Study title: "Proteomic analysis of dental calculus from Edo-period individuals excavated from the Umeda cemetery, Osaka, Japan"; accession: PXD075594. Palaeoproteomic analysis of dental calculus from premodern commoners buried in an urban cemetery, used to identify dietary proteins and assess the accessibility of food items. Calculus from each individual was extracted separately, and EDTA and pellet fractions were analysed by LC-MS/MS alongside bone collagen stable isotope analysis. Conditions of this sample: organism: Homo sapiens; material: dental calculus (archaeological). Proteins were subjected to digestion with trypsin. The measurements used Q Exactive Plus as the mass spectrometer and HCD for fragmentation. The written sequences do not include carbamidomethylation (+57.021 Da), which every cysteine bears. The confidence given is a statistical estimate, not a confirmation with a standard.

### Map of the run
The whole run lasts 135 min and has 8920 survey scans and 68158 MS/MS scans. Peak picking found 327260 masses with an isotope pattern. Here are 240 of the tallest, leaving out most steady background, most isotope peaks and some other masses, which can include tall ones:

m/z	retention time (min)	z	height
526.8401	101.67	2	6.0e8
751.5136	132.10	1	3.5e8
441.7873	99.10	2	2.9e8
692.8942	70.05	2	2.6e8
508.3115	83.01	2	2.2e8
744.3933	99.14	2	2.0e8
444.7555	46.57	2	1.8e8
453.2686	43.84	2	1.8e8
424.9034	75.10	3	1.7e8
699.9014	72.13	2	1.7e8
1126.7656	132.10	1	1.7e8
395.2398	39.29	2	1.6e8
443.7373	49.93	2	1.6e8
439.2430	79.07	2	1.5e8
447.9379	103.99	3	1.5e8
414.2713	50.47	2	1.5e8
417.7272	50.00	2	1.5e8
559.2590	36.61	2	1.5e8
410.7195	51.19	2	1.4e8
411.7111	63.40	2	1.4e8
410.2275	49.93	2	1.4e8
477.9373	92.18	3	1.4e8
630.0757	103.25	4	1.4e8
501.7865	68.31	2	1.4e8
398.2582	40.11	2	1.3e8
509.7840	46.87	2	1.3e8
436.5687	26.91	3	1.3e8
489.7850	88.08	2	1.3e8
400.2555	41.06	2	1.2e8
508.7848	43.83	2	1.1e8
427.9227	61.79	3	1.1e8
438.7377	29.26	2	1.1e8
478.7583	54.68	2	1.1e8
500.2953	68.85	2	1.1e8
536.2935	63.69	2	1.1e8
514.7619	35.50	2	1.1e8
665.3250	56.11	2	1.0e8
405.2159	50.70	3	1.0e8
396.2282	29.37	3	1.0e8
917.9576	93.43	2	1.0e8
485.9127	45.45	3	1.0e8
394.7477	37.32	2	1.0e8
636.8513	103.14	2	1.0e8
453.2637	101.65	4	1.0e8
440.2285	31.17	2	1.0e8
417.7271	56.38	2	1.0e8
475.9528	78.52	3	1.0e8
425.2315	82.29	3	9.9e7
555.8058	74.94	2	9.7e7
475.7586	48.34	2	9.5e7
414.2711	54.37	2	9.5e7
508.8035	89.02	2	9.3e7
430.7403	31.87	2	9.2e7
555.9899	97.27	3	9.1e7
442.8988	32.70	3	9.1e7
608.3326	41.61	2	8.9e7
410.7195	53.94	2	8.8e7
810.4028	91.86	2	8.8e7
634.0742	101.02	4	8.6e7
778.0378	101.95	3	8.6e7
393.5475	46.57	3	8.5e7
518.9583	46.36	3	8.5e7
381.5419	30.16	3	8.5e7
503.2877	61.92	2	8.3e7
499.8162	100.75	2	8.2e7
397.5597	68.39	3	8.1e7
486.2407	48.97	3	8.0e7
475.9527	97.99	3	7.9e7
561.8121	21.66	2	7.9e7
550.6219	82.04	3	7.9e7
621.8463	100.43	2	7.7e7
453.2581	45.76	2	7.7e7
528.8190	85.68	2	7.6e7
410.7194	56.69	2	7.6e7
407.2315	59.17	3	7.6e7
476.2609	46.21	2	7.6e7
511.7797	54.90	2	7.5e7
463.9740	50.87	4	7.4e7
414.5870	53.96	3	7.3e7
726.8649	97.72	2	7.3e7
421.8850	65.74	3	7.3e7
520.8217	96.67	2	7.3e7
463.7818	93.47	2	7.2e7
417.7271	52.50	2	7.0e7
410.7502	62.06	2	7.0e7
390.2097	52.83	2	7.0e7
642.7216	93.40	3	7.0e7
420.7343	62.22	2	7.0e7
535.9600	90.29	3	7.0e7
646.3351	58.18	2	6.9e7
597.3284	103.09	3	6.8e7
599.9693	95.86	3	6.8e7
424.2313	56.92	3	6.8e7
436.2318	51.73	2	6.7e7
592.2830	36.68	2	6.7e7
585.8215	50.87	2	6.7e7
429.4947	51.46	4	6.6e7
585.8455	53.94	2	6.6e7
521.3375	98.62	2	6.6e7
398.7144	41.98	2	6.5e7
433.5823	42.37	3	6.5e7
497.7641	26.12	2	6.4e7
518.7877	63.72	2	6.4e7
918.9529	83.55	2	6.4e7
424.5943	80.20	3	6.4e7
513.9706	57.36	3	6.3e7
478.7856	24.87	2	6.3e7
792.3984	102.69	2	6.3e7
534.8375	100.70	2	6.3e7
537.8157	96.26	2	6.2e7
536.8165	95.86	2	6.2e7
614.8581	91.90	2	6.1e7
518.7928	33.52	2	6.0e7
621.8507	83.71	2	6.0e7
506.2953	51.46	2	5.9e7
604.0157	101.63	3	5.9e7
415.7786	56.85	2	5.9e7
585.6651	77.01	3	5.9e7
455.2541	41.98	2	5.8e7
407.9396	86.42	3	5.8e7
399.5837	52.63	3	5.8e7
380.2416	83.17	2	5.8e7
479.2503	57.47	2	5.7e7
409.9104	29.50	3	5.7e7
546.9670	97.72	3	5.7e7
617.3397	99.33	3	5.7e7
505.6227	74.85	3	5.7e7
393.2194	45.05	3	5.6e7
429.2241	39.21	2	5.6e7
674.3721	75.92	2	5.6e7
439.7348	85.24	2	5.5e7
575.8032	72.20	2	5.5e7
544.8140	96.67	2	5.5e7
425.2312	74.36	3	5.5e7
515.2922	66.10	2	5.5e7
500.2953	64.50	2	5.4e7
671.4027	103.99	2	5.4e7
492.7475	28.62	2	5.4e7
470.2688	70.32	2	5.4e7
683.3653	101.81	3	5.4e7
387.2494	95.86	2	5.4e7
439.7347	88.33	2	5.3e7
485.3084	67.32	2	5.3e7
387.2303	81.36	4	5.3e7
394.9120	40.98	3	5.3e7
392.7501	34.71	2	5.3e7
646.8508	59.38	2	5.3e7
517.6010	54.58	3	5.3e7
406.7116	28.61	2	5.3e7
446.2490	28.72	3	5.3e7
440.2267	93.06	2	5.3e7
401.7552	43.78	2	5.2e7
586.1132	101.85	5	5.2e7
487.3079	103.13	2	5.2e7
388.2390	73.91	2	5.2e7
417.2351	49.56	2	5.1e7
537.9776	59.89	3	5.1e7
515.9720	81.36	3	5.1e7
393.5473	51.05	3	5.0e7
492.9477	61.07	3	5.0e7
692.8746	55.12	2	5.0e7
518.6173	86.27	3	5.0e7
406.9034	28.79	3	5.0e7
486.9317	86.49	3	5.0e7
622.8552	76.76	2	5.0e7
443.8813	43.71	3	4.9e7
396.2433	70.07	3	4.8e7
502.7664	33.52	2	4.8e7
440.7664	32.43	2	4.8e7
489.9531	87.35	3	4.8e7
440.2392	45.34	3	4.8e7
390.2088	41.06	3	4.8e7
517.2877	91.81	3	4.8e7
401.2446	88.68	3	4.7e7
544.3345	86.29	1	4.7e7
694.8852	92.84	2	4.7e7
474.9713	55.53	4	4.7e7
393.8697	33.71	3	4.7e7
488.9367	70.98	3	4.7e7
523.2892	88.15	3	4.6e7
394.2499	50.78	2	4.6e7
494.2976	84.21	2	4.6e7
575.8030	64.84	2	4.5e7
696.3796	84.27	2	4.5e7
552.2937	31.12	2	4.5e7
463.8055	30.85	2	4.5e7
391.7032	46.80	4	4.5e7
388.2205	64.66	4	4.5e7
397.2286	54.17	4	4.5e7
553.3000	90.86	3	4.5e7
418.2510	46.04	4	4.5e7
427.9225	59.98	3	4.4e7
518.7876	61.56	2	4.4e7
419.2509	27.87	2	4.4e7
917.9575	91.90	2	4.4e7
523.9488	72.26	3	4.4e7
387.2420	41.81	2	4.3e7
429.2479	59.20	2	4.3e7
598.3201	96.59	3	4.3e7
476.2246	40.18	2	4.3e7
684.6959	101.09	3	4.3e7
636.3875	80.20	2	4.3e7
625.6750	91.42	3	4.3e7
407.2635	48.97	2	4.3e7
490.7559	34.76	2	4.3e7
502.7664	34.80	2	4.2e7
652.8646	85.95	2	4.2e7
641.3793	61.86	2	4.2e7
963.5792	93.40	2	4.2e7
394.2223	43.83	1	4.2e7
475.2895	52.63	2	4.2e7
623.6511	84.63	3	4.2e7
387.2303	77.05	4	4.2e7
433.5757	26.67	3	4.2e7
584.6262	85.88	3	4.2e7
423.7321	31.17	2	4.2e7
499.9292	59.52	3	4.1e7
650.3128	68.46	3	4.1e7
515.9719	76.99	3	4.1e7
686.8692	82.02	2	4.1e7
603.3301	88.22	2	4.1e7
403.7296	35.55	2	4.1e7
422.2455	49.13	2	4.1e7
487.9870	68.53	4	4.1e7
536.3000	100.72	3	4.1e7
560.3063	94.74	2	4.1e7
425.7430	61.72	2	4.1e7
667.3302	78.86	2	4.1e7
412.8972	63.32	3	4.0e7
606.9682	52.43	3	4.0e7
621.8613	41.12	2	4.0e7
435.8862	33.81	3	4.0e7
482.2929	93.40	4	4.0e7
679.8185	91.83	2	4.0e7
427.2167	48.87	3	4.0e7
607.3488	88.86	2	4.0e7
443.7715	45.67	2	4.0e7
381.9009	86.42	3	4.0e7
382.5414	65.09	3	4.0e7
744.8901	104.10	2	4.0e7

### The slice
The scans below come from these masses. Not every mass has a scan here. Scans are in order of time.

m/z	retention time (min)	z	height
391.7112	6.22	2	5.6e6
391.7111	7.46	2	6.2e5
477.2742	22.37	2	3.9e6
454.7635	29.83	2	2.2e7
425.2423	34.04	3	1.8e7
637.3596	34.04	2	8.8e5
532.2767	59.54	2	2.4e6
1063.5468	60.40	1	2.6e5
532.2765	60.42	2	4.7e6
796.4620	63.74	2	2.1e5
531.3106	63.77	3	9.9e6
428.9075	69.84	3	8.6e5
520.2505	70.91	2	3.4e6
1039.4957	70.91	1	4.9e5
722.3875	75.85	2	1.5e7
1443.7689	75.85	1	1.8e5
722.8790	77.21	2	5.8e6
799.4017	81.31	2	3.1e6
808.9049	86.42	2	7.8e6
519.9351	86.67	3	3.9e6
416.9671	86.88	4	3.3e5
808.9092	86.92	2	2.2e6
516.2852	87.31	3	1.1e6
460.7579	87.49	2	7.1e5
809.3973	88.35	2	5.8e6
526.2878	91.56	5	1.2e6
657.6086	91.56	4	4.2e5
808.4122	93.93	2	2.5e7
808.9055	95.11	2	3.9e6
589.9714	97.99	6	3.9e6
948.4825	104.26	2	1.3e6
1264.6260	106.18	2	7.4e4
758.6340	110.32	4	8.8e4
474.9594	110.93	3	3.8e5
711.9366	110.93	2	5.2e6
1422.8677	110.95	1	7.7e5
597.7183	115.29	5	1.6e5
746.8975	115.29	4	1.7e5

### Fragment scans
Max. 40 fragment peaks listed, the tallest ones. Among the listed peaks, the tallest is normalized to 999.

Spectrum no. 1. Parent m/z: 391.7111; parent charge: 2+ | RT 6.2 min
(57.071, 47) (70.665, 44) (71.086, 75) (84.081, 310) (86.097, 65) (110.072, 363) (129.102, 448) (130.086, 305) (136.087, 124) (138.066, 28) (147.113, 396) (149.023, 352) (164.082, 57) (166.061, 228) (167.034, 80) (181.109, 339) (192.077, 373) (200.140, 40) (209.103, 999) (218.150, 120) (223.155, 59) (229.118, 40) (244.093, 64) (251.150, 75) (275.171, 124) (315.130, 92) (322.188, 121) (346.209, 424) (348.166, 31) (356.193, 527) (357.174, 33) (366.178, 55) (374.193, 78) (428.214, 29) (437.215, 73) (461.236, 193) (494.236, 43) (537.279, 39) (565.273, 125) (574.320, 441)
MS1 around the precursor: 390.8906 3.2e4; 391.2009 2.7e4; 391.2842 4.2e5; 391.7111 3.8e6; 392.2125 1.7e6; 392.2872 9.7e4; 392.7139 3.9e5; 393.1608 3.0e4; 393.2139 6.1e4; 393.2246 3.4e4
First choice: AHLDAGAK
Confidence: 50%
Runners-up: AHIDAGAK 50%
Marked peaks (top candidate):
y(1) 147.11
y(2) 218.15
y(3) 275.17
y(4) 346.21
y(5) 461.24
y(6) 574.32
y(7)^2 356.19
b(2) 209.10
b(3) 322.19
b(4) 437.22
b(6) 565.27
y(1)-H2O 129.10
y(1)-NH3 130.09
y(2)-H2O 200.14
a(2) 181.11
a(6) 537.28
internal HL-CO 223.16
internal LD 229.12
internal DAG 244.09
internal HL 251.15
internal DAGA 315.13
internal LDAG 357.17
internal HLD 366.18
imm(K-NH3) 84.08
imm(L/I) 86.10
imm(H) 110.07

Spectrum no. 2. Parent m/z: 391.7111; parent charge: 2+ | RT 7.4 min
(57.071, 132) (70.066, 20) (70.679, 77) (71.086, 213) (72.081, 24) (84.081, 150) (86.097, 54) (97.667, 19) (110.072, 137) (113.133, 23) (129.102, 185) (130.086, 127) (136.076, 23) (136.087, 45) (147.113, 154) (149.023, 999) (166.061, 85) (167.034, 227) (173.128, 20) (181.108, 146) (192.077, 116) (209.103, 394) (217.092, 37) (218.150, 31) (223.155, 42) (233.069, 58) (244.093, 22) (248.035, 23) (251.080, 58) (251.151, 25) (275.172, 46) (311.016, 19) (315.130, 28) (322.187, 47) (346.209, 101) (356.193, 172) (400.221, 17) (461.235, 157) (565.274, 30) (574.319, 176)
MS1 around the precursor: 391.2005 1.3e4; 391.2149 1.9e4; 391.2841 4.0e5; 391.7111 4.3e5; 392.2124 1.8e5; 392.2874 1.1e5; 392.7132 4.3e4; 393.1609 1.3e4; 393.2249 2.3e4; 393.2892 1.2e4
First choice: AHLDAGAK
Confidence: 50%
Runners-up: AHIDAGAK 50%
Marked peaks (top candidate):
y(1) 147.11
y(2) 218.15
y(3) 275.17
y(4) 346.21
y(5) 461.24
y(6) 574.32
y(7)^2 356.19
b(2) 209.10
b(3) 322.19
b(6) 565.27
y(1)-H2O 129.10
y(1)-NH3 130.09
a(2) 181.11
internal DAG 244.09
internal DAGA 315.13
imm(K-NH3) 84.08
imm(L/I) 86.10
imm(H) 110.07

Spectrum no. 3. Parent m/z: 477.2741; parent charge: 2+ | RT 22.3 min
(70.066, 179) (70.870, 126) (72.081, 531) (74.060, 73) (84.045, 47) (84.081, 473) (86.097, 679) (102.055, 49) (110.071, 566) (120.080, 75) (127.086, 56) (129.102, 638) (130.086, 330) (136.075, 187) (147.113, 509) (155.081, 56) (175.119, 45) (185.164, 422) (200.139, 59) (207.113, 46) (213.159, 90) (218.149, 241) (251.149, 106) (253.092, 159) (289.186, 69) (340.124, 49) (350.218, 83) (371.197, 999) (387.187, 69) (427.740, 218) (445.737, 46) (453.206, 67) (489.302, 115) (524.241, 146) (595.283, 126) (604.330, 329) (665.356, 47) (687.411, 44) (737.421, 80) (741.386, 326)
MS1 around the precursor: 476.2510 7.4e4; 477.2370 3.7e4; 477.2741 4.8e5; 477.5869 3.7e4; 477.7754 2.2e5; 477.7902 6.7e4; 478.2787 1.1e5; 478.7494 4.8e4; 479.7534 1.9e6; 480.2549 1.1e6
First choice: VLHDSLAAK
Confidence: 99%
Marked peaks:
y(1) 147.11
y(2) 218.15
y(3) 289.19
y(5) 489.30
y(6) 604.33
y(7) 741.39
y(7)^2 371.20
y(8)^2 427.74
b(2) 213.16
b(3) 350.22
b(6) 665.36
y(1)-H2O 129.10
y(1)-NH3 130.09
y(2)-H2O 200.14
a(2) 185.16
internal LH 251.15
internal HD 253.09
internal HDS 340.12
internal DSLA 387.19
internal LHDS 453.21
imm(V) 72.08
imm(K-NH3) 84.08
imm(L/I) 86.10
imm(H) 110.07

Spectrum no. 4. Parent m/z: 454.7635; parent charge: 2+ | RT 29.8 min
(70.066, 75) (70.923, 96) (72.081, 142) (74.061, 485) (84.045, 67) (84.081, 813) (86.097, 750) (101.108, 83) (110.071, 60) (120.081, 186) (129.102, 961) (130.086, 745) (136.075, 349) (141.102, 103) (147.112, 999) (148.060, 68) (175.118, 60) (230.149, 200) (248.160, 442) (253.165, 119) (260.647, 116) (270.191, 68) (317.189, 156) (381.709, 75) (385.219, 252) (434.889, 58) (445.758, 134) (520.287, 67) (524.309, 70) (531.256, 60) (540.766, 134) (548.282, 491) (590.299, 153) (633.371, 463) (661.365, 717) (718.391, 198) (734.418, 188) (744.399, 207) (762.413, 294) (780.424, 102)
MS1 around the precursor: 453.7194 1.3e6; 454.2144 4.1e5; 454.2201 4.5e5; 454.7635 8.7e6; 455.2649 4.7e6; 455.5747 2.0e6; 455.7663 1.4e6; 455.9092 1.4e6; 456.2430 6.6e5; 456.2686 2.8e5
First choice: IRDYLTK
Confidence: 80%
Runners-up: none of these 20%
Marked peaks:
y(1) 147.11
y(2) 248.16
y(4) 524.31
b(2) 270.19
b(3) 385.22
b(4) 548.28
b(5) 661.37
b(6) 762.41
b(6)^2 381.71
y(1)-H2O 129.10
y(1)-NH3 130.09
y(2)-H2O 230.15
b(2)-NH3 253.17
b(4)-NH3 531.26
b(6)-H2O 744.40
a(4) 520.29
a(5) 633.37
a(6) 734.42
p-H2O^2 445.76
imm(T) 74.06
imm(K-NH3) 84.08
imm(L/I) 86.10
imm(K) 101.11
imm(Y) 136.08

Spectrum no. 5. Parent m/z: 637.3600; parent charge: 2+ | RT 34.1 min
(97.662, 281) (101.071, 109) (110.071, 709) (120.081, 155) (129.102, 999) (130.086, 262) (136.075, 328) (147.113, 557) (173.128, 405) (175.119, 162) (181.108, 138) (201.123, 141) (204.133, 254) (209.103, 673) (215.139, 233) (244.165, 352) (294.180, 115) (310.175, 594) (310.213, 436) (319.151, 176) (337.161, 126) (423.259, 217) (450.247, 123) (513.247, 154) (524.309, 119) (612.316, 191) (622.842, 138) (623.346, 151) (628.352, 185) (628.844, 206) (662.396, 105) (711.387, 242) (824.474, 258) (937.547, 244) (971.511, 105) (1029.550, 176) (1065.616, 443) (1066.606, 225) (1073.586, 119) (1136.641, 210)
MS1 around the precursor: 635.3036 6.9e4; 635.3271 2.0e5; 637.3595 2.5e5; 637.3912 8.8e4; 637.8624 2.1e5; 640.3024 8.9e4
First choice: HAQLLVVGSHGR
Confidence: 99%
Marked peaks:
y(1) 175.12
y(5) 513.25
y(6) 612.32
y(7) 711.39
y(8) 824.47
y(9) 937.55
y(10) 1065.62
y(11) 1136.64
b(2) 209.10
b(3) 337.16
b(4) 450.25
b(6) 662.40
y(10)-H2O^2 524.31
b(3)-H2O 319.15
a(2) 181.11
p-H2O^2 628.35
p-NH3^2 628.84
imm(Q) 101.07
imm(H) 110.07

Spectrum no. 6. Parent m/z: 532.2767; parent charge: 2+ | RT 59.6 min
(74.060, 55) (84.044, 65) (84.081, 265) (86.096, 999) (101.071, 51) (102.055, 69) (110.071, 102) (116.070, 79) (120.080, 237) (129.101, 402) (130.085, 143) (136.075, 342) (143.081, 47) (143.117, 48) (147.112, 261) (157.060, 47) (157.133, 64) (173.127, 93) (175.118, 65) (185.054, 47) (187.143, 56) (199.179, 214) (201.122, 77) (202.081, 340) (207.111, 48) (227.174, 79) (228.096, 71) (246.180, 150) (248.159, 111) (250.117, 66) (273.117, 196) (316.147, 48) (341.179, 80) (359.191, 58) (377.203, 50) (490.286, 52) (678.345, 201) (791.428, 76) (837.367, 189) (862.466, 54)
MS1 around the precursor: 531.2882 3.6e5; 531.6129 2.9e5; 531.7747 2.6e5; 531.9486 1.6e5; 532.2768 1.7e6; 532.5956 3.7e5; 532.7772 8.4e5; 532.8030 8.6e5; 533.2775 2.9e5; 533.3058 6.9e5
First choice: SNALGMIETK
Confidence: 99%
Marked peaks:
y(1) 147.11
y(2) 248.16
y(3) 377.20
y(4) 490.29
y(6) 678.35
y(7) 791.43
y(8) 862.47
b(2) 202.08
b(3) 273.12
y(1)-H2O 129.10
y(1)-NH3 130.09
y(3)-H2O 359.19
b(2)-NH3 185.05
imm(T) 74.06
imm(E-H2O) 84.04
imm(K-NH3) 84.08
imm(L/I) 86.10
imm(E) 102.06

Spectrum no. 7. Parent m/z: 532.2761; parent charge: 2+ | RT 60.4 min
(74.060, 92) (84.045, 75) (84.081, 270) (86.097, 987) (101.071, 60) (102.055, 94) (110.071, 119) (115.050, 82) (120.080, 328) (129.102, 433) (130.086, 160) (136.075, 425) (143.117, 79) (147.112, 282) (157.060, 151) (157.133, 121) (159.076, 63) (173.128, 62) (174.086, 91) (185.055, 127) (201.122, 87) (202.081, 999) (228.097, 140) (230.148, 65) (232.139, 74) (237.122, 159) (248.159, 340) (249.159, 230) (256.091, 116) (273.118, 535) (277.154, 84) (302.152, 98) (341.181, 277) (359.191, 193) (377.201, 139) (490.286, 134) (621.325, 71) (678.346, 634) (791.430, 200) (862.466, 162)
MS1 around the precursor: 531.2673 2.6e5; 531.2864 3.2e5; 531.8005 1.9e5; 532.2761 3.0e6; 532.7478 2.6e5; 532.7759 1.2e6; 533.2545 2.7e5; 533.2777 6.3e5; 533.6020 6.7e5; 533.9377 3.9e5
The same precursor as scan 6. Recurring here: scan 6's b(3), y(1), y(2), y(3), y(4), y(6), y(7) and y(8).
First choice: SNALGMIETK
Confidence: 99%
Marked peaks:
y(1) 147.11
y(2) 248.16
y(3) 377.20
y(4) 490.29
y(5) 621.33
y(6) 678.35
y(7) 791.43
y(8) 862.47
b(2) 202.08
b(3) 273.12
y(1)-H2O 129.10
y(1)-NH3 130.09
y(2)-H2O 230.15
y(3)-H2O 359.19
b(2)-NH3 185.06
b(3)-NH3 256.09
a(2) 174.09
internal LGM 302.15
imm(T) 74.06
imm(E-H2O) 84.05
imm(K-NH3) 84.08
imm(L/I) 86.10
imm(E) 102.06

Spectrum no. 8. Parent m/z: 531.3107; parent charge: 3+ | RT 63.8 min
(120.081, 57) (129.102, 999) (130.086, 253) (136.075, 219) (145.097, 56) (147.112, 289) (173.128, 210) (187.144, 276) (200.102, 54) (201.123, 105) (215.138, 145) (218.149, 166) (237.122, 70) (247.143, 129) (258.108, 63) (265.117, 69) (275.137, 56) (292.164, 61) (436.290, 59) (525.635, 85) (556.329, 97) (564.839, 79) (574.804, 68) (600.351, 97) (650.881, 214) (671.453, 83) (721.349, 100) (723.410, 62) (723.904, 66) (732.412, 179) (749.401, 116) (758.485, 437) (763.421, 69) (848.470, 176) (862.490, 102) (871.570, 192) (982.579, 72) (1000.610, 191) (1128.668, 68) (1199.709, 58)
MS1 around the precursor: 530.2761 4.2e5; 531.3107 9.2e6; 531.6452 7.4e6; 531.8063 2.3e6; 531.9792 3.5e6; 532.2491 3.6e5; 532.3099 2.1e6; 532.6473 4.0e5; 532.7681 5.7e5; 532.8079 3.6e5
First choice: KYTAQEISARILAK
Confidence: 99%
Marked peaks:
y(1) 147.11
y(2) 218.15
y(6) 671.45
y(7) 758.49
y(8) 871.57
y(8)^2 436.29
y(9) 1000.61
y(10) 1128.67
y(10)^2 564.84
y(11) 1199.71
y(11)^2 600.35
y(12)^2 650.88
y(13)^2 732.41
b(2) 292.16
b(6) 721.35
b(10)^2 574.80
b(13)^2 723.41
y(1)-H2O 129.10
y(1)-NH3 130.09
y(2)-NH3 201.12
y(10)-NH3^2 556.33
y(13)-NH3^2 723.90
b(2)-NH3 275.14
p-NH3^3 525.64
internal AQ 200.10
internal YT-CO 237.12
internal QE 258.11
internal YT 265.12
imm(Y) 136.08

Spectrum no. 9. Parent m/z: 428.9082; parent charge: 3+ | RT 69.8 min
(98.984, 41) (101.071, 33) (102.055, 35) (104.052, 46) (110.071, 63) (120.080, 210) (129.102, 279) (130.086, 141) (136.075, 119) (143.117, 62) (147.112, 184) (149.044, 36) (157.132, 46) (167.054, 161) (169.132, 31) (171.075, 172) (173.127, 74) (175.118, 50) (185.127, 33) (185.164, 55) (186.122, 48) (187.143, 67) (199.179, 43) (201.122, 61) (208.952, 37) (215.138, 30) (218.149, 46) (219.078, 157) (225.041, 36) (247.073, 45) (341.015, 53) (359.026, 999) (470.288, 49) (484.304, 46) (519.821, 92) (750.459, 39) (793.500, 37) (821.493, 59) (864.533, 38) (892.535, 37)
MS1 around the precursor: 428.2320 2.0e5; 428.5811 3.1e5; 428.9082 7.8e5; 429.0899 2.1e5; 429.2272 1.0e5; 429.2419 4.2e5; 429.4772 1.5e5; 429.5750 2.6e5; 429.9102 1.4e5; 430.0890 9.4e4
First choice: DMAGLLRPAAAAK
Confidence: 90%
Marked peaks:
y(1) 147.11
y(2) 218.15
y(10)^2 484.30
y(11)^2 519.82
b(2) 247.07
y(1)-H2O 129.10
y(1)-NH3 130.09
y(2)-NH3 201.12
a(2) 219.08
imm(M) 104.05

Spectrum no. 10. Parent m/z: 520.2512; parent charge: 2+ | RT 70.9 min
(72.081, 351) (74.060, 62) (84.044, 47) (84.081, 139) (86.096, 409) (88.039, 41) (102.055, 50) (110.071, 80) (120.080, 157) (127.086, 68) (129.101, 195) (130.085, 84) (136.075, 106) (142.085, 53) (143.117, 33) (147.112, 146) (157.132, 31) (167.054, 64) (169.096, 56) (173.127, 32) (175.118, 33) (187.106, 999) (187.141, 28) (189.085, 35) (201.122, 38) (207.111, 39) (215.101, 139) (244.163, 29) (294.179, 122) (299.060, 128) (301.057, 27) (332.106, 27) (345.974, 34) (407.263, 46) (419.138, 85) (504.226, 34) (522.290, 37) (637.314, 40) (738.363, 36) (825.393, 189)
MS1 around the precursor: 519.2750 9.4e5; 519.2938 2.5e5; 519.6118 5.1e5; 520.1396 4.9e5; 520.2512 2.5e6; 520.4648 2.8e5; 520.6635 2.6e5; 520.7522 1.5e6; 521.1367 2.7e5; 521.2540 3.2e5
First choice: DVSTDDLFK
Confidence: 99%
Marked peaks:
y(1) 147.11
y(2) 294.18
y(3) 407.26
y(4) 522.29
y(5) 637.31
y(6) 738.36
y(7) 825.39
b(2) 215.10
y(1)-H2O 129.10
y(1)-NH3 130.09
a(1) 88.04
a(2) 187.11
internal ST 189.09
internal TDD 332.11
internal STDD 419.14
imm(V) 72.08
imm(T) 74.06
imm(K-NH3) 84.08
imm(L/I) 86.10
imm(F) 120.08

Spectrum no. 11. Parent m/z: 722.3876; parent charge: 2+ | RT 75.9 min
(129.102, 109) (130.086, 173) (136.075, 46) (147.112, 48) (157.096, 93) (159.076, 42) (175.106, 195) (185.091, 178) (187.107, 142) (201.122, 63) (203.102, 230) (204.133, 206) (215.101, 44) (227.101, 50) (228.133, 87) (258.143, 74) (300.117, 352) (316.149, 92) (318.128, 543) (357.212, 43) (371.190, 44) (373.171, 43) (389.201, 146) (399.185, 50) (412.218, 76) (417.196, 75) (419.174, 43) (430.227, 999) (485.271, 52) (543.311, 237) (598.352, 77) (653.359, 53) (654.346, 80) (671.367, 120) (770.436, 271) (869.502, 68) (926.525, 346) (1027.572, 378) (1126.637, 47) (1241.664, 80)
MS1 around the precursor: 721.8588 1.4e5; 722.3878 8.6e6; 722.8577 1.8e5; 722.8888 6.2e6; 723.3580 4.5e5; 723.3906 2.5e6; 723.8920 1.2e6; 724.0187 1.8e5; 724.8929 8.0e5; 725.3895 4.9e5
First choice: TTDVTGVVQLPEGK
Confidence: 99%
Marked peaks:
y(1) 147.11
y(2) 204.13
y(4) 430.23
y(5) 543.31
y(6) 671.37
y(7) 770.44
y(8) 869.50
y(9) 926.53
y(10) 1027.57
y(11) 1126.64
y(12) 1241.66
b(2) 203.10
b(3) 318.13
b(4) 417.20
y(1)-H2O 129.10
y(1)-NH3 130.09
y(2)-NH3 187.11
y(3)-NH3 316.15
y(4)-H2O 412.22
y(6)-H2O 653.36
y(6)-NH3 654.35
b(2)-H2O 185.09
b(3)-H2O 300.12
b(4)-H2O 399.19
a(2) 175.11
a(4) 389.20
internal GV 157.10
internal TG 159.08
internal VT 201.12
internal DV 215.10
internal PE 227.10
internal VQ 228.13
internal VTG 258.14
internal VTGV 357.21
internal DVTG 373.17

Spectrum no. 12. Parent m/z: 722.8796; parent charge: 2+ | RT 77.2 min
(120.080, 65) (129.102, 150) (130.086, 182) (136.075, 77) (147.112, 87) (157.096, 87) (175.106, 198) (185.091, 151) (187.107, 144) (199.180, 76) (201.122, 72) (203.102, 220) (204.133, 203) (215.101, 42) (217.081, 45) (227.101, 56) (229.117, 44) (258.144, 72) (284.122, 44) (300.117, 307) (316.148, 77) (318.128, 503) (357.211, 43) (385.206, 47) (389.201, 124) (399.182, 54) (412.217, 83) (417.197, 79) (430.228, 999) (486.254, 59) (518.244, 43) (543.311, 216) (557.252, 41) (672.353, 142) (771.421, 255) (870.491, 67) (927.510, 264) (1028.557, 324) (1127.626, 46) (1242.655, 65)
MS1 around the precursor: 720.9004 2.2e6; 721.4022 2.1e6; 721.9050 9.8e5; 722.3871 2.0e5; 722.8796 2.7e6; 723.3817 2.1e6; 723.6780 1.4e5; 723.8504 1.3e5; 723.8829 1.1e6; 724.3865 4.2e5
Compared with scan 11, this peptide measures about 0.98 Da heavier. Recurring here: that scan's b(2), b(3), b(4), y(1), y(2), y(4) and y(5). Moved by the same mass: that scan's y(6) to 672.35, y(7) to 771.42, y(8) to 870.49, y(9) to 927.51, y(10) to 1028.56.
First choice: TTDVTGVVQ(deam)LPEGK
Confidence: 99%
Marked peaks:
y(1) 147.11
y(2) 204.13
y(4) 430.23
y(5) 543.31
y(6) 672.35
y(7) 771.42
y(8) 870.49
y(9) 927.51
y(10) 1028.56
y(11) 1127.63
y(12) 1242.66
b(2) 203.10
b(3) 318.13
b(4) 417.20
b(5) 518.24
y(1)-H2O 129.10
y(1)-NH3 130.09
y(2)-NH3 187.11
y(3)-NH3 316.15
y(4)-H2O 412.22
b(2)-H2O 185.09
b(3)-H2O 300.12
b(4)-H2O 399.18
b(6)-H2O 557.25
a(2) 175.11
a(4) 389.20
internal GV 157.10
internal VT 201.12
internal DV 215.10
internal TD 217.08
internal PE 227.10
internal VQ(deam) 229.12
internal VTG 258.14
internal PEG 284.12
internal VTGV 357.21
internal GVVQ(deam) 385.21

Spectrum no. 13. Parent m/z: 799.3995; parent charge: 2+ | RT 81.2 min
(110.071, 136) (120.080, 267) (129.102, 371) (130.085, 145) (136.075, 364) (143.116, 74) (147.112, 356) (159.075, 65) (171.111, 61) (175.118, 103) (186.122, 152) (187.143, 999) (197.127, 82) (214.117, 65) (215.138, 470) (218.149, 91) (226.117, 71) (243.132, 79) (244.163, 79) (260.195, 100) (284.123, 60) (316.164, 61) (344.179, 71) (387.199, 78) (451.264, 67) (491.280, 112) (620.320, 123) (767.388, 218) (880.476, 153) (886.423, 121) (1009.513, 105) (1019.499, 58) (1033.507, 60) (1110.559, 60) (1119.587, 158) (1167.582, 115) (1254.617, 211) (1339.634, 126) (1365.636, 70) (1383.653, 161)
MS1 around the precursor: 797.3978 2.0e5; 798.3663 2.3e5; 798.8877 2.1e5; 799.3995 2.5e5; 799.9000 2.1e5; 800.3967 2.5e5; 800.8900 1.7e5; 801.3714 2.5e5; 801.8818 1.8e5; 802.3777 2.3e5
First choice: TLESGTELFETTAAK
Confidence: 99%
Marked peaks:
y(1) 147.11
y(2) 218.15
y(5) 491.28
y(6) 620.32
y(7) 767.39
y(8) 880.48
y(9) 1009.51
y(10) 1110.56
y(11) 1167.58
y(12) 1254.62
y(13) 1383.65
b(2) 215.14
b(3) 344.18
y(1)-H2O 129.10
y(1)-NH3 130.09
y(13)-H2O 1365.64
b(2)-H2O 197.13
a(2) 187.14
internal GT 159.08
internal LE 243.13
imm(F) 120.08

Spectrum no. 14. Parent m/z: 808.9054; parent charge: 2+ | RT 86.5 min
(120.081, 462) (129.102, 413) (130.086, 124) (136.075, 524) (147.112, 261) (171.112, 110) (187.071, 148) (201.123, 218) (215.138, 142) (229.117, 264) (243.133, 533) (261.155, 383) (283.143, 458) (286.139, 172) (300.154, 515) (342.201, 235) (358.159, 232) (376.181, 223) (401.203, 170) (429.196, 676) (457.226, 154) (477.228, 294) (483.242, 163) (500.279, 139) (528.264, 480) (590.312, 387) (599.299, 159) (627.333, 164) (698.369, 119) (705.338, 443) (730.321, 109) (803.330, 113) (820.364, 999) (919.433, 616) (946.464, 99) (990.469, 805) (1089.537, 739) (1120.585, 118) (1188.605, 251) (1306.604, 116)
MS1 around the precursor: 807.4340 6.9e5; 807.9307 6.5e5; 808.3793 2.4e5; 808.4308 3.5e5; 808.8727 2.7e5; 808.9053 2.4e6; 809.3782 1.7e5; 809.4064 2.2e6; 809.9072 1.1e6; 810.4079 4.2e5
First choice: ADLEVVAVN(deam)DLTDNK
Confidence: 50%
Runners-up: ADIEVVAVN(deam)DLTDNK 50%
Marked peaks (top candidate):
y(1) 147.11
y(2) 261.16
y(3) 376.18
y(4) 477.23
y(5) 590.31
y(6) 705.34
y(7) 820.36
y(8) 919.43
y(9) 990.47
y(10) 1089.54
y(11) 1188.61
b(2) 187.07
b(3) 300.15
b(4) 429.20
b(5) 528.26
b(6) 627.33
b(7) 698.37
y(1)-H2O 129.10
y(1)-NH3 130.09
a(4) 401.20
internal VA 171.11
internal DL-CO 201.12
internal LT 215.14
internal DL 229.12
internal LE 243.13
internal AVN(deam) 286.14
internal LEV 342.20
internal DLE 358.16
internal DLEV 457.23

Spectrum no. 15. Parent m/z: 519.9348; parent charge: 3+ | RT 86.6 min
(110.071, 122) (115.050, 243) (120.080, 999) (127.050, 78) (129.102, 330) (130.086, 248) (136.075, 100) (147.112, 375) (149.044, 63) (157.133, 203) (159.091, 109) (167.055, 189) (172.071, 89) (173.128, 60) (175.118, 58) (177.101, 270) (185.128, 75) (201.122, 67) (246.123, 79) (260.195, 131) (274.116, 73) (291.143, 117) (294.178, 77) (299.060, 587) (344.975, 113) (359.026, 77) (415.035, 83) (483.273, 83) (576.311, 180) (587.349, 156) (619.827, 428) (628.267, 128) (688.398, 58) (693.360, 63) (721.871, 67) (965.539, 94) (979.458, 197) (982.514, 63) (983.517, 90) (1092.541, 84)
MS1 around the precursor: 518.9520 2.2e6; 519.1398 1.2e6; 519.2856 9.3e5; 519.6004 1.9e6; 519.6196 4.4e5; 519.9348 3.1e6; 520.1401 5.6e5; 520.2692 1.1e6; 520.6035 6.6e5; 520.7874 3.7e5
First choice: HDFVEIETPTLTR
Confidence: 90%
Marked peaks:
y(1) 175.12
y(5) 587.35
y(5)^2 294.18
y(6) 688.40
b(2)^2 127.05
b(5) 628.27
imm(H) 110.07
imm(F) 120.08

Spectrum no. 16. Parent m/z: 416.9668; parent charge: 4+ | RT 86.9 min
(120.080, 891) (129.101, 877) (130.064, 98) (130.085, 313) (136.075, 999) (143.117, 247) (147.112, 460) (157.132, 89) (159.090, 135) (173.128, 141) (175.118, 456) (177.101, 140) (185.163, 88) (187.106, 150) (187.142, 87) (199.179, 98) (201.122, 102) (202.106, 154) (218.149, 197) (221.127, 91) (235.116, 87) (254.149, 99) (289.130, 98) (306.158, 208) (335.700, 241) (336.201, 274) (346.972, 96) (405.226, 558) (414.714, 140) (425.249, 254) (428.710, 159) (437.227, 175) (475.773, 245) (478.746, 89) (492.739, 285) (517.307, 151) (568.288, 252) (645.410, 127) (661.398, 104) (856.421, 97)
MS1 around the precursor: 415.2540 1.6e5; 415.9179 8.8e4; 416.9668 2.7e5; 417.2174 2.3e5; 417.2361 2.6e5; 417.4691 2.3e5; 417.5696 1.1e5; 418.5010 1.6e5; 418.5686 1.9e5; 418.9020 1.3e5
First choice: PHGRNFFQLYVMR
Confidence: 99%
Marked peaks:
y(1) 175.12
y(2) 306.16
y(3) 405.23
y(4) 568.29
y(7)^2 478.75
b(2) 235.12
b(7) 856.42
b(7)^2 428.71
b(8)^2 492.74
y(2)-NH3 289.13
imm(F) 120.08
imm(Y) 136.08

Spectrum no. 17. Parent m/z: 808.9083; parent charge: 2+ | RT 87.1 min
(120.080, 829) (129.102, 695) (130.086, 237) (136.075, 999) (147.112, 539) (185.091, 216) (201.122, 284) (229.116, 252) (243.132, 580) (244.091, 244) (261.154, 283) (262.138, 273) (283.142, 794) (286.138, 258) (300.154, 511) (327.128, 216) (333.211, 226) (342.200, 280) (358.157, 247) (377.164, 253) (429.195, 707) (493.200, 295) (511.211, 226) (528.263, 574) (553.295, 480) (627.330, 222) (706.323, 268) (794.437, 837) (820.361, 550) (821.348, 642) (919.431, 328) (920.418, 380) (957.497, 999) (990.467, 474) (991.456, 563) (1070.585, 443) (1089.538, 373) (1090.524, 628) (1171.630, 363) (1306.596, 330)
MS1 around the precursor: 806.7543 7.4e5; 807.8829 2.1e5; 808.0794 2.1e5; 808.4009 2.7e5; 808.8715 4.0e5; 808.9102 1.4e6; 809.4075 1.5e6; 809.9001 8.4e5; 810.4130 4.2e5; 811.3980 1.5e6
First choice: ADLEVVAVNDLTDN(deam)K
Confidence: 50%
Runners-up: ADIEVVAVNDLTDN(deam)K 50%
Marked peaks (top candidate):
y(1) 147.11
y(2) 262.14
y(3) 377.16
y(6) 706.32
y(7) 820.36
y(8) 919.43
y(9) 990.47
y(10) 1089.54
b(3) 300.15
b(4) 429.20
b(5) 528.26
b(6) 627.33
y(1)-H2O 129.10
y(1)-NH3 130.09
internal LEV 342.20
internal DLE 358.16

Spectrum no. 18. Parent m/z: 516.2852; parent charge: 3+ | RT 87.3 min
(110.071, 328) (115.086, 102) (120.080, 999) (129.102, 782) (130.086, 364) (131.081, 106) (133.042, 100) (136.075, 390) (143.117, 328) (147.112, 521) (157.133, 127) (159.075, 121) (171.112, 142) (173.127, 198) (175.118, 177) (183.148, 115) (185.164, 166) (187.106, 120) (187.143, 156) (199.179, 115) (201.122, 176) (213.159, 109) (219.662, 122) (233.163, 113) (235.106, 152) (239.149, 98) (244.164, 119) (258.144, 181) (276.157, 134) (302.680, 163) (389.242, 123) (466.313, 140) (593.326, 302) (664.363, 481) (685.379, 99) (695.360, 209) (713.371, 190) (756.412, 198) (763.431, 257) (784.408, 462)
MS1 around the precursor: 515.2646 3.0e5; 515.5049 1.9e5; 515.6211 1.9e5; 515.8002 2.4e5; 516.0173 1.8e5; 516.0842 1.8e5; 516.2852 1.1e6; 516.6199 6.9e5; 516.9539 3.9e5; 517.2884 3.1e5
First choice: VRPLCSAVAGFIEK
Confidence: 99%
Marked peaks:
y(1) 147.11
y(2) 276.16
y(3) 389.24
y(5) 593.33
y(6) 664.36
y(7) 763.43
b(4) 466.31
b(6) 713.37
b(7) 784.41
y(1)-H2O 129.10
y(1)-NH3 130.09
y(2)-H2O 258.14
b(2)-NH3 239.15
b(2)-NH3^2 120.08
b(6)-H2O 695.36
a(6) 685.38
a(7) 756.41
internal SA-CO 131.08
internal AV-CO 143.12
internal SA 159.08
internal AV 171.11
imm(C(cam)) 133.04

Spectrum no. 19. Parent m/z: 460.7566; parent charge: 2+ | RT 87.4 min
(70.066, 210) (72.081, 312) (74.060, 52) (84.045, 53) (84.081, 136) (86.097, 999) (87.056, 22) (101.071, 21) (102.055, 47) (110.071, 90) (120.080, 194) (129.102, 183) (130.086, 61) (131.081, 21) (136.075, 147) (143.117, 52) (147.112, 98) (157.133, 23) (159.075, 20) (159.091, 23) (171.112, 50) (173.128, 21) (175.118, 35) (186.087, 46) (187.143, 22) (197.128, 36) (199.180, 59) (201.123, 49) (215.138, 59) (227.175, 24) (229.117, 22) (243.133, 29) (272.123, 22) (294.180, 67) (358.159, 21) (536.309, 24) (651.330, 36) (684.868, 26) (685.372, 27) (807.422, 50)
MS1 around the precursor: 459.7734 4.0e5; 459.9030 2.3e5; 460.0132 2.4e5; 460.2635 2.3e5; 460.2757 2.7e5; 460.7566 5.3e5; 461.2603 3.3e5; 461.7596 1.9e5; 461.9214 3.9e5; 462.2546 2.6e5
First choice: LGVDLEFK
Confidence: 95%
Runners-up: LGVEVEFK 5%
Marked peaks (top candidate):
y(1) 147.11
y(2) 294.18
y(4) 536.31
y(5) 651.33
y(7) 807.42
b(2) 171.11
y(1)-H2O 129.10
y(1)-NH3 130.09
a(2) 143.12
internal DL-CO 201.12
internal LE-CO 215.14
internal DL 229.12
internal LE 243.13
internal GVD 272.12
internal DLE 358.16
imm(V) 72.08
imm(E-H2O) 84.05
imm(K-NH3) 84.08
imm(L/I) 86.10
imm(E) 102.06
imm(F) 120.08

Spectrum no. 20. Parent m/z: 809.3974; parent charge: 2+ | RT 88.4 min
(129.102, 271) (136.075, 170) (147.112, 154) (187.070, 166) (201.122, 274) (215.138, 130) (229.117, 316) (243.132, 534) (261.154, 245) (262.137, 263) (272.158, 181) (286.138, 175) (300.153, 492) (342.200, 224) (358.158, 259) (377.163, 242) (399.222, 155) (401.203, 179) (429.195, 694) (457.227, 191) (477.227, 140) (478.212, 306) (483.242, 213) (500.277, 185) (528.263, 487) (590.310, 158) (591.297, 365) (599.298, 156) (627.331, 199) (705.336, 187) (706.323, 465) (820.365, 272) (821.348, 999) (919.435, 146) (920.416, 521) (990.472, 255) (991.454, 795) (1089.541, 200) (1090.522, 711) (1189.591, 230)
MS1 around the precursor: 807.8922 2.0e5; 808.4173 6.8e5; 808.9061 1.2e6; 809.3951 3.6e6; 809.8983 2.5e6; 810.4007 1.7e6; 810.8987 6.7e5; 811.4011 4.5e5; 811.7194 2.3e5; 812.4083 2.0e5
First choice: ADLEVVAVN(deam)DLTDN(deam)K
Confidence: 50%
Runners-up: ADIEVVAVN(deam)DLTDN(deam)K 50%
Marked peaks (top candidate):
y(1) 147.11
y(2) 262.14
y(3) 377.16
y(4) 478.21
y(5) 591.30
y(6) 706.32
y(7) 821.35
y(8) 920.42
y(9) 991.45
y(10) 1090.52
y(11) 1189.59
b(2) 187.07
b(3) 300.15
b(4) 429.20
b(5) 528.26
b(6) 627.33
y(1)-H2O 129.10
a(3) 272.16
a(4) 401.20
internal DL-CO 201.12
internal LT 215.14
internal DL 229.12
internal LE 243.13
internal AVN(deam) 286.14
internal LEV 342.20
internal DLE 358.16
internal EVVA 399.22
internal DLEV 457.23

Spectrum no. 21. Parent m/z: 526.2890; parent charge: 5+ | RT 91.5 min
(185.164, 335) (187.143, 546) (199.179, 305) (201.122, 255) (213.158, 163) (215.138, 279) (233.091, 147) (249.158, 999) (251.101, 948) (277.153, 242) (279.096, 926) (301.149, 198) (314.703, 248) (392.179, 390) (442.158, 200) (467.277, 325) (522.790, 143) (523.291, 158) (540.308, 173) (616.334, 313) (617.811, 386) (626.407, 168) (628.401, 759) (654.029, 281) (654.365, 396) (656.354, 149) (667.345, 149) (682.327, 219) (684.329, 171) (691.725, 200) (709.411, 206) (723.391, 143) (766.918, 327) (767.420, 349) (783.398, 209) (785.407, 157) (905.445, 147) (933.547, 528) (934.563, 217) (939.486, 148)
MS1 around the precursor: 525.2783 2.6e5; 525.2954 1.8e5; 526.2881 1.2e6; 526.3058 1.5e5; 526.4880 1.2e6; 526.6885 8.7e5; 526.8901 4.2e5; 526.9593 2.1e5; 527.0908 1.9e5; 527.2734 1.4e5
First choice: LYDYLLGEKN(deam)GGLKEPAHPTIGIK
Confidence: 85%
Runners-up: none of these 15%
Marked peaks:
y(6) 628.40
y(6)^2 314.70
y(9) 933.55
y(9)^2 467.28
y(14)^2 709.41
y(15)^2 766.92
y(18)^3 616.33
y(19)^3 654.03
y(20)^3 691.73
b(2) 277.15
b(3) 392.18
b(18)^3 667.35
y(10)-H2O^2 522.79
a(2) 249.16
internal TI-CO 187.14
internal TI 215.14
internal YD-CO 251.10
internal YD 279.10
internal KN(deam)G 301.15
internal YDY 442.16
y(10)-H2O^2 M+1 523.29
y(19)^3 M+1 654.37
y(15)^2 M+1 767.42

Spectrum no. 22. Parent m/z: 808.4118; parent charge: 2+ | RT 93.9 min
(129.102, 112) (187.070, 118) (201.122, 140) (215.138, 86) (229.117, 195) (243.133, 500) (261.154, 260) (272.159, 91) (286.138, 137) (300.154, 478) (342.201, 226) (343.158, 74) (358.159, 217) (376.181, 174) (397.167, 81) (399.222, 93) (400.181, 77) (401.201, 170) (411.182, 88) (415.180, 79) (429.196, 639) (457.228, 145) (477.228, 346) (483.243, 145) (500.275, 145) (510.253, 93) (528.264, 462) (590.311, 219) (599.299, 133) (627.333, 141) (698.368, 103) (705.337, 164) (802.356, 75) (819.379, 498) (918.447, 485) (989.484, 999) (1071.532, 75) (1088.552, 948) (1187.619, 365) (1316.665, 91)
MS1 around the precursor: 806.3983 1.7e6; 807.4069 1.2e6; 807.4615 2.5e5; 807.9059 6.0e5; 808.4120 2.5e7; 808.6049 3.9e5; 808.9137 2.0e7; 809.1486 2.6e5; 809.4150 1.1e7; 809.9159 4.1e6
First choice: ADLEVVAVNDLTDNK
Confidence: 50%
Runners-up: ADIEVVAVNDLTDNK 50%
Marked peaks (top candidate):
y(2) 261.15
y(3) 376.18
y(4) 477.23
y(5) 590.31
y(6) 705.34
y(7) 819.38
y(8) 918.45
y(9) 989.48
y(10) 1088.55
y(11) 1187.62
y(12) 1316.67
b(2) 187.07
b(3) 300.15
b(4) 429.20
b(5) 528.26
b(6) 627.33
b(7) 698.37
y(1)-H2O 129.10
y(7)-NH3 802.36
y(10)-NH3 1071.53
b(4)-H2O 411.18
b(5)-H2O 510.25
a(3) 272.16
a(4) 401.20
internal DL-CO 201.12
internal LT 215.14
internal DL 229.12
internal LE 243.13
internal LEV 342.20
internal NDL 343.16
internal DLE 358.16
internal EVVA 399.22
internal AVND 400.18
internal DLEV 457.23

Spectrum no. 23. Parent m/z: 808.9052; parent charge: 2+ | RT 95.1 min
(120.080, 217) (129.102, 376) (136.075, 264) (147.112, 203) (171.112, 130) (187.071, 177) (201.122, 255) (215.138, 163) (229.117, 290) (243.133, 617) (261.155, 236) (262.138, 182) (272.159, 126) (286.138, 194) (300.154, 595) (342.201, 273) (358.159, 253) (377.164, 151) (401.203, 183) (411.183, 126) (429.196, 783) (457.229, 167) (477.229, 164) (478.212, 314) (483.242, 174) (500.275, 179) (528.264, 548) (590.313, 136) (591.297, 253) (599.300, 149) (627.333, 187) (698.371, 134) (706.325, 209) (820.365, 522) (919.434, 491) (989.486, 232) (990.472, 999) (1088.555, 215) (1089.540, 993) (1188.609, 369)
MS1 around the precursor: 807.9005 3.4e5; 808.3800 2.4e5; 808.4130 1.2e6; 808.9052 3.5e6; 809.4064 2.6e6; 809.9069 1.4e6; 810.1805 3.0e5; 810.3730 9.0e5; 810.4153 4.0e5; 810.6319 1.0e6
First choice: ADLEVVAVNDLTDN(deam)K
Confidence: 50%
Runners-up: ADIEVVAVNDLTDN(deam)K 50%
Marked peaks (top candidate):
y(1) 147.11
y(2) 262.14
y(3) 377.16
y(4) 478.21
y(5) 591.30
y(6) 706.33
y(7) 820.37
y(8) 919.43
y(9) 990.47
y(10) 1089.54
y(11) 1188.61
b(2) 187.07
b(3) 300.15
b(4) 429.20
b(5) 528.26
b(6) 627.33
b(7) 698.37
y(1)-H2O 129.10
b(4)-H2O 411.18
a(3) 272.16
a(4) 401.20
internal VA 171.11
internal DL-CO 201.12
internal LT 215.14
internal DL 229.12
internal LE 243.13
internal LEV 342.20
internal DLE 358.16
internal DLEV 457.23

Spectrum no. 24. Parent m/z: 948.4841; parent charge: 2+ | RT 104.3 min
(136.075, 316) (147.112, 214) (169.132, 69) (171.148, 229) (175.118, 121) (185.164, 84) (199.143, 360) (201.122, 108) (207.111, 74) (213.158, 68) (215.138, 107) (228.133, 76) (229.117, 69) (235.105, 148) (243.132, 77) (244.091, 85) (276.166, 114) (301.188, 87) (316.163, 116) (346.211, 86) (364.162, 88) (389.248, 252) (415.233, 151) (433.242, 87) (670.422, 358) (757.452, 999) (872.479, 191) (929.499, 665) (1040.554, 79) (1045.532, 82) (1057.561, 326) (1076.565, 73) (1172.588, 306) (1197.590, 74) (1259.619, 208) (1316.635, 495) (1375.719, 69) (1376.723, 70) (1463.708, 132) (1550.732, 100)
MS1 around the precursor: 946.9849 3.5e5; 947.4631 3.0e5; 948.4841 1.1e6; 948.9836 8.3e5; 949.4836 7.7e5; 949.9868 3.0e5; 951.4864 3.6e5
First choice: VVFSFGSN(deam)QGDSPAILTR
Confidence: 90%
Marked peaks:
y(1) 175.12
y(2) 276.17
y(3) 389.25
y(6) 670.42
y(7) 757.45
y(8) 872.48
y(9) 929.50
y(10) 1057.56
y(11) 1172.59
y(12) 1259.62
y(13) 1316.64
y(14) 1463.71
y(15) 1550.73
b(2) 199.14
b(3) 346.21
b(4) 433.24
b(4)-H2O 415.23
a(2) 171.15
internal FS-CO 207.11
internal LT 215.14
internal FS 235.11
internal N(deam)Q 244.09

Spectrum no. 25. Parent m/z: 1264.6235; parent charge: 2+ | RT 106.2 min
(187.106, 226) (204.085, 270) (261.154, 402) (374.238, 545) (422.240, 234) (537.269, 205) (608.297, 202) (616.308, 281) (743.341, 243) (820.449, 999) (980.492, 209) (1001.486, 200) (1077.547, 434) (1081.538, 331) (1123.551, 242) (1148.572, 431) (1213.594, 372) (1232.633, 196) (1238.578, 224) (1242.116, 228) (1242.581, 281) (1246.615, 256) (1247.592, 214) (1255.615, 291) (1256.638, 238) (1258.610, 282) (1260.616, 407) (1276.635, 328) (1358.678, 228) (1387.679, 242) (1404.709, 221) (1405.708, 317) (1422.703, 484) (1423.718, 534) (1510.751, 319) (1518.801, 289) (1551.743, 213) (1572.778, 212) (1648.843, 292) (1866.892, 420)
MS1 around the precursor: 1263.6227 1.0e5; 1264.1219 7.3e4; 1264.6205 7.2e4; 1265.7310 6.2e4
First choice: TTTTAMTAVMLQQAGAEPSYVIGGK picked at isotope +2
Confidence: 80%
Runners-up: TTTTAMTAVMLQ(deam)QAGAEPSYVIGGK picked at isotope +1 5%
Marked peaks (top candidate):
y(3) 261.15
y(4) 374.24
y(8) 820.45
y(11) 1077.55
y(12) 1148.57
y(13) 1276.64
y(14) 1404.71
y(16) 1648.84
y(2)-NH3 187.11
y(13)-H2O 1258.61
y(14)-NH3 1387.68
y(14) M+1 1405.71

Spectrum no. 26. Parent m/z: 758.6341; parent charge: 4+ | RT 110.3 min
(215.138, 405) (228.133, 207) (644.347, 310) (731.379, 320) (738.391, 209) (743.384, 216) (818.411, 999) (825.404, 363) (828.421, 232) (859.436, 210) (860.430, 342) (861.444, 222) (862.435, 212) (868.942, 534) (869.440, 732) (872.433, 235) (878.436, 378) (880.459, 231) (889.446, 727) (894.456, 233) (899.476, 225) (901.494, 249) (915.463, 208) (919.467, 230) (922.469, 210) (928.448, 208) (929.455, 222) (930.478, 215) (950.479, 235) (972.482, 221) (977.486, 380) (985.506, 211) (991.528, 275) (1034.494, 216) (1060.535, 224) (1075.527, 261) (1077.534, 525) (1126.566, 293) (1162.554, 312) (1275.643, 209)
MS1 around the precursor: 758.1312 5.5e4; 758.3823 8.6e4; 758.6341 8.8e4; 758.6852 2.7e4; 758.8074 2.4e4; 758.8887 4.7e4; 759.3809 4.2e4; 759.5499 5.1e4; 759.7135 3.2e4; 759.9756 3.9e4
First choice: STFNNTIVSITDPHGAVISWASSGHVGFK picked at isotope +2
Confidence: 75%
Runners-up: STFNN(deam)TIVSITDPHGAVISWASSGHVGFK picked at isotope +1 10%; STFN(deam)NTIVSITDPHGAVISWASSGHVGFK picked at isotope +1 5%
Marked peaks (top candidate):
y(6) 644.35
y(7) 731.38
y(8) 818.41
y(9) 889.45
y(10) 1075.53
y(11) 1162.55
y(12) 1275.64
y(17)^2 868.94
y(22)^2 1126.57
y(17)-NH3^2 860.43
b(10)-NH3 1060.54
internal TI 215.14
internal GAV 228.13
y(17)^2 M+1 869.44

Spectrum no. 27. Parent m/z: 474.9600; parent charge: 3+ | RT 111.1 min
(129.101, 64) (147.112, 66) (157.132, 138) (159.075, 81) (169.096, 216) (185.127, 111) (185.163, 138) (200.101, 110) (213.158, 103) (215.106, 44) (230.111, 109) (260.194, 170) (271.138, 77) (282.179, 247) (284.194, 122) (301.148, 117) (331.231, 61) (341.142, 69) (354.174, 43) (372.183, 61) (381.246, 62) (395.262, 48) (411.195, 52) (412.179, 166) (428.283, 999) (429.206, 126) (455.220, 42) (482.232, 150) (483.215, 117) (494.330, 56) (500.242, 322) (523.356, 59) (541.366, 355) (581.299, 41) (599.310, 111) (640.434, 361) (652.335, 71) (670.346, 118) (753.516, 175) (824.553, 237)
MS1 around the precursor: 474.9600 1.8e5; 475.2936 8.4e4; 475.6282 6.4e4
First choice: TGAAQAVALVLPALK
Confidence: 99%
Marked peaks:
y(1) 147.11
y(2) 260.19
y(3) 331.23
y(4) 428.28
y(5) 541.37
y(6) 640.43
y(7) 753.52
y(8) 824.55
b(2) 159.08
b(3) 230.11
b(4) 301.15
b(5) 429.21
b(6) 500.24
b(7) 599.31
b(8) 670.35
y(1)-H2O 129.10
b(5)-H2O 411.20
b(5)-NH3 412.18
b(6)-H2O 482.23
b(6)-NH3 483.22
b(7)-H2O 581.30
b(8)-H2O 652.34
internal AL-CO 157.13
internal PA 169.10
internal AL 185.13
internal LV-CO 185.16
internal AQ 200.10
internal LV 213.16
internal AAQ 271.14
internal LPA 282.18
internal VAL 284.19
internal VLPA 381.25
internal LPAL 395.26

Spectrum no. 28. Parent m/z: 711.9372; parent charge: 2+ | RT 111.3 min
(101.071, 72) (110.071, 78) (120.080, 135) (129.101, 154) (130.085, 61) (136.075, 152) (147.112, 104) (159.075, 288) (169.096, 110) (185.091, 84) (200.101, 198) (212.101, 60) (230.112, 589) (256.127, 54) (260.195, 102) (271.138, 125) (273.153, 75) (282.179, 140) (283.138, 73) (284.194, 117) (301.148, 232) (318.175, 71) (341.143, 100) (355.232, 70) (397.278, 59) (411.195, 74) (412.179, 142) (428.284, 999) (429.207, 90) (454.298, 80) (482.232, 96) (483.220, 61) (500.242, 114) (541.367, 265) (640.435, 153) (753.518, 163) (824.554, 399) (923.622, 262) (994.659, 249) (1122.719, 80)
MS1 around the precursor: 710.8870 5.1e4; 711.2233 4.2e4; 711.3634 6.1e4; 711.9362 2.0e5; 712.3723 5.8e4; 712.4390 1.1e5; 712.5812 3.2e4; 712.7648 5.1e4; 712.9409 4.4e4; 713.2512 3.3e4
Same neutral mass as scan 27, in a different charge state and at about the same time. Shared peaks include that scan's b(6), y(1), y(2), y(4), y(5), y(6), y(7) and y(8).
First choice: TGAAQAVALVLPALK
Confidence: 99%
Marked peaks:
y(1) 147.11
y(2) 260.20
y(4) 428.28
y(5) 541.37
y(6) 640.44
y(7) 753.52
y(8) 824.55
y(9) 923.62
y(10) 994.66
y(11) 1122.72
b(2) 159.08
b(3) 230.11
b(4) 301.15
b(5) 429.21
b(6) 500.24
y(1)-H2O 129.10
y(1)-NH3 130.09
b(3)-H2O 212.10
b(4)-H2O 283.14
b(5)-H2O 411.20
b(5)-NH3 412.18
b(6)-H2O 482.23
b(6)-NH3 483.22
a(4) 273.15
internal PA 169.10
internal AQ 200.10
internal AAQ 271.14
internal LPA 282.18
internal VAL 284.19
internal AVAL 355.23
internal ALVL 397.28
imm(Q) 101.07

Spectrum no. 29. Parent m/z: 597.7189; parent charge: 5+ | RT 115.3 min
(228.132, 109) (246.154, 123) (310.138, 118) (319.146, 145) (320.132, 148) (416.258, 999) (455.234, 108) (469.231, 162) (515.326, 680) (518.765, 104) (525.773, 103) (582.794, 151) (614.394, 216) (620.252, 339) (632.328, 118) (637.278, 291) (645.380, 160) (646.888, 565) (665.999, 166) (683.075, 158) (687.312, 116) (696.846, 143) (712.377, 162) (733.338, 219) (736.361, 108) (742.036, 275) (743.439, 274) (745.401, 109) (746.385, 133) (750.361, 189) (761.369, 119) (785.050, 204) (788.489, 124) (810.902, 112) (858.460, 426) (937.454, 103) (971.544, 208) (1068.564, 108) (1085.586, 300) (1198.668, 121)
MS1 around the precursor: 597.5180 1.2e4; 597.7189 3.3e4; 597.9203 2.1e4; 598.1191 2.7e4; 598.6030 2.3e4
First choice: QAHWNIVGPNFRDLHLNLDEVVGIAR picked at isotope +1
Confidence: 85%
Runners-up: none of these 15%
Marked peaks:
y(2) 246.15
y(4) 416.26
y(5) 515.33
y(6) 614.39
y(7) 743.44
y(8) 858.46
y(9) 971.54
y(10) 1085.59
y(11) 1198.67
y(19)^3 712.38
y(20)^3 745.40
b(5) 637.28
b(5)^2 319.15
b(6) 750.36
y(10)-NH3 1068.56
b(3)-NH3 320.13
b(5)-NH3 620.25
b(5)-H2O^2 310.14
b(6)-NH3 733.34
internal NI 228.13

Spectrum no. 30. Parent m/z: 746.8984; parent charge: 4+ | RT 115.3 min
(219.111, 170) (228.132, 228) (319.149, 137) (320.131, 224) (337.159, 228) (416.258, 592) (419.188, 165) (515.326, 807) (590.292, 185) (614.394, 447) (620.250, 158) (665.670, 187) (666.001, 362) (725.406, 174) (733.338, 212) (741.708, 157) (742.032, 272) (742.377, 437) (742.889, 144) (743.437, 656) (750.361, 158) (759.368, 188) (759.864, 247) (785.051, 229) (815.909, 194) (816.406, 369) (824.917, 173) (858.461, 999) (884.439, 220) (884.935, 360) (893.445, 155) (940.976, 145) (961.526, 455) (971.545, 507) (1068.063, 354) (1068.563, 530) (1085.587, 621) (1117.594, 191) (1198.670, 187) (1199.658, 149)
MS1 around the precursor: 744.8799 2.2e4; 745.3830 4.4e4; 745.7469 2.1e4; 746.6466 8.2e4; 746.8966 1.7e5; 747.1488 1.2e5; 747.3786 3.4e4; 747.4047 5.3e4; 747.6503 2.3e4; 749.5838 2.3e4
First choice: QAHWNIVGPNFRDLHLNLDEVVGIAR picked at isotope +1
Confidence: 99%
Marked peaks:
y(4) 416.26
y(5) 515.33
y(6) 614.39
y(7) 743.44
y(8) 858.46
y(9) 971.55
y(10) 1085.59
y(11) 1198.67
y(19)^2 1068.06
y(20)^2 1117.59
b(3) 337.16
b(6) 750.36
b(14)^2 824.92
b(15)^2 893.45
y(10)-NH3 1068.56
b(3)-NH3 320.13
b(5)-NH3 620.25
b(6)-NH3 733.34
b(13)-H2O^2 759.37
b(13)-NH3^2 759.86
b(14)-H2O^2 815.91
b(14)-NH3^2 816.41
b(15)-H2O^2 884.44
b(15)-NH3^2 884.94
b(16)-H2O^2 940.98
internal NI 228.13

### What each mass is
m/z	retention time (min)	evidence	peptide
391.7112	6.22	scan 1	AHLDAGAK (I or L uncertain)
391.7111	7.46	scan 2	AHLDAGAK (I or L uncertain)
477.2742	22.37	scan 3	VLHDSLAAK
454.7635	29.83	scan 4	IRDYLTK (uncertain)
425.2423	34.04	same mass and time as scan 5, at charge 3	HAQLLVVGSHGR
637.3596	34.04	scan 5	HAQLLVVGSHGR
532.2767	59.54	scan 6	SNALGMIETK
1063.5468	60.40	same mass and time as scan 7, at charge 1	SNALGMIETK
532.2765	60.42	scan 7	SNALGMIETK
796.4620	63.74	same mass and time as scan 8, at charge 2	KYTAQEISARILAK
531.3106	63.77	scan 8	KYTAQEISARILAK
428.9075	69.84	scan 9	DMAGLLRPAAAAK
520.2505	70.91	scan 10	DVSTDDLFK
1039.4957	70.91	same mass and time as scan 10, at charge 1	DVSTDDLFK
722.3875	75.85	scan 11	TTDVTGVVQLPEGK
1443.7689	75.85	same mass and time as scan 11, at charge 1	TTDVTGVVQLPEGK
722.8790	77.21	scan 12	TTDVTGVVQ(deam)LPEGK
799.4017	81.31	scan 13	TLESGTELFETTAAK
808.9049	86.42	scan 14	ADLEVVAVN(deam)DLTDNK (I or L uncertain)
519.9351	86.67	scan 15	HDFVEIETPTLTR
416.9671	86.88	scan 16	PHGRNFFQLYVMR
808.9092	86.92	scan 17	ADLEVVAVNDLTDN(deam)K (I or L uncertain)
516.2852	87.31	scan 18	VRPLCSAVAGFIEK
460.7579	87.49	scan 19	LGVDLEFK
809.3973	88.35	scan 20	ADLEVVAVN(deam)DLTDN(deam)K (I or L uncertain)
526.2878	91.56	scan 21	LYDYLLGEKN(deam)GGLKEPAHPTIGIK
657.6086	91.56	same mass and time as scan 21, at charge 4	LYDYLLGEKN(deam)GGLKEPAHPTIGIK
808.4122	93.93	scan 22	ADLEVVAVNDLTDNK (I or L uncertain)
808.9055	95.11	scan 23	ADLEVVAVNDLTDN(deam)K (I or L uncertain)
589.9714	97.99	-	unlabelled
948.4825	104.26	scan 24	VVFSFGSN(deam)QGDSPAILTR
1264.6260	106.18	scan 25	TTTTAMTAVMLQQAGAEPSYVIGGK picked at isotope +2 (uncertain)
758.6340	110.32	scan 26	STFNNTIVSITDPHGAVISWASSGHVGFK picked at isotope +2 (uncertain)
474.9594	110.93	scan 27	TGAAQAVALVLPALK
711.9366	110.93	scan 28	TGAAQAVALVLPALK
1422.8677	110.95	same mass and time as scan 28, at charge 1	TGAAQAVALVLPALK
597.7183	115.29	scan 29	QAHWNIVGPNFRDLHLNLDEVVGIAR picked at isotope +1
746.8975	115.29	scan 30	QAHWNIVGPNFRDLHLNLDEVVGIAR picked at isotope +1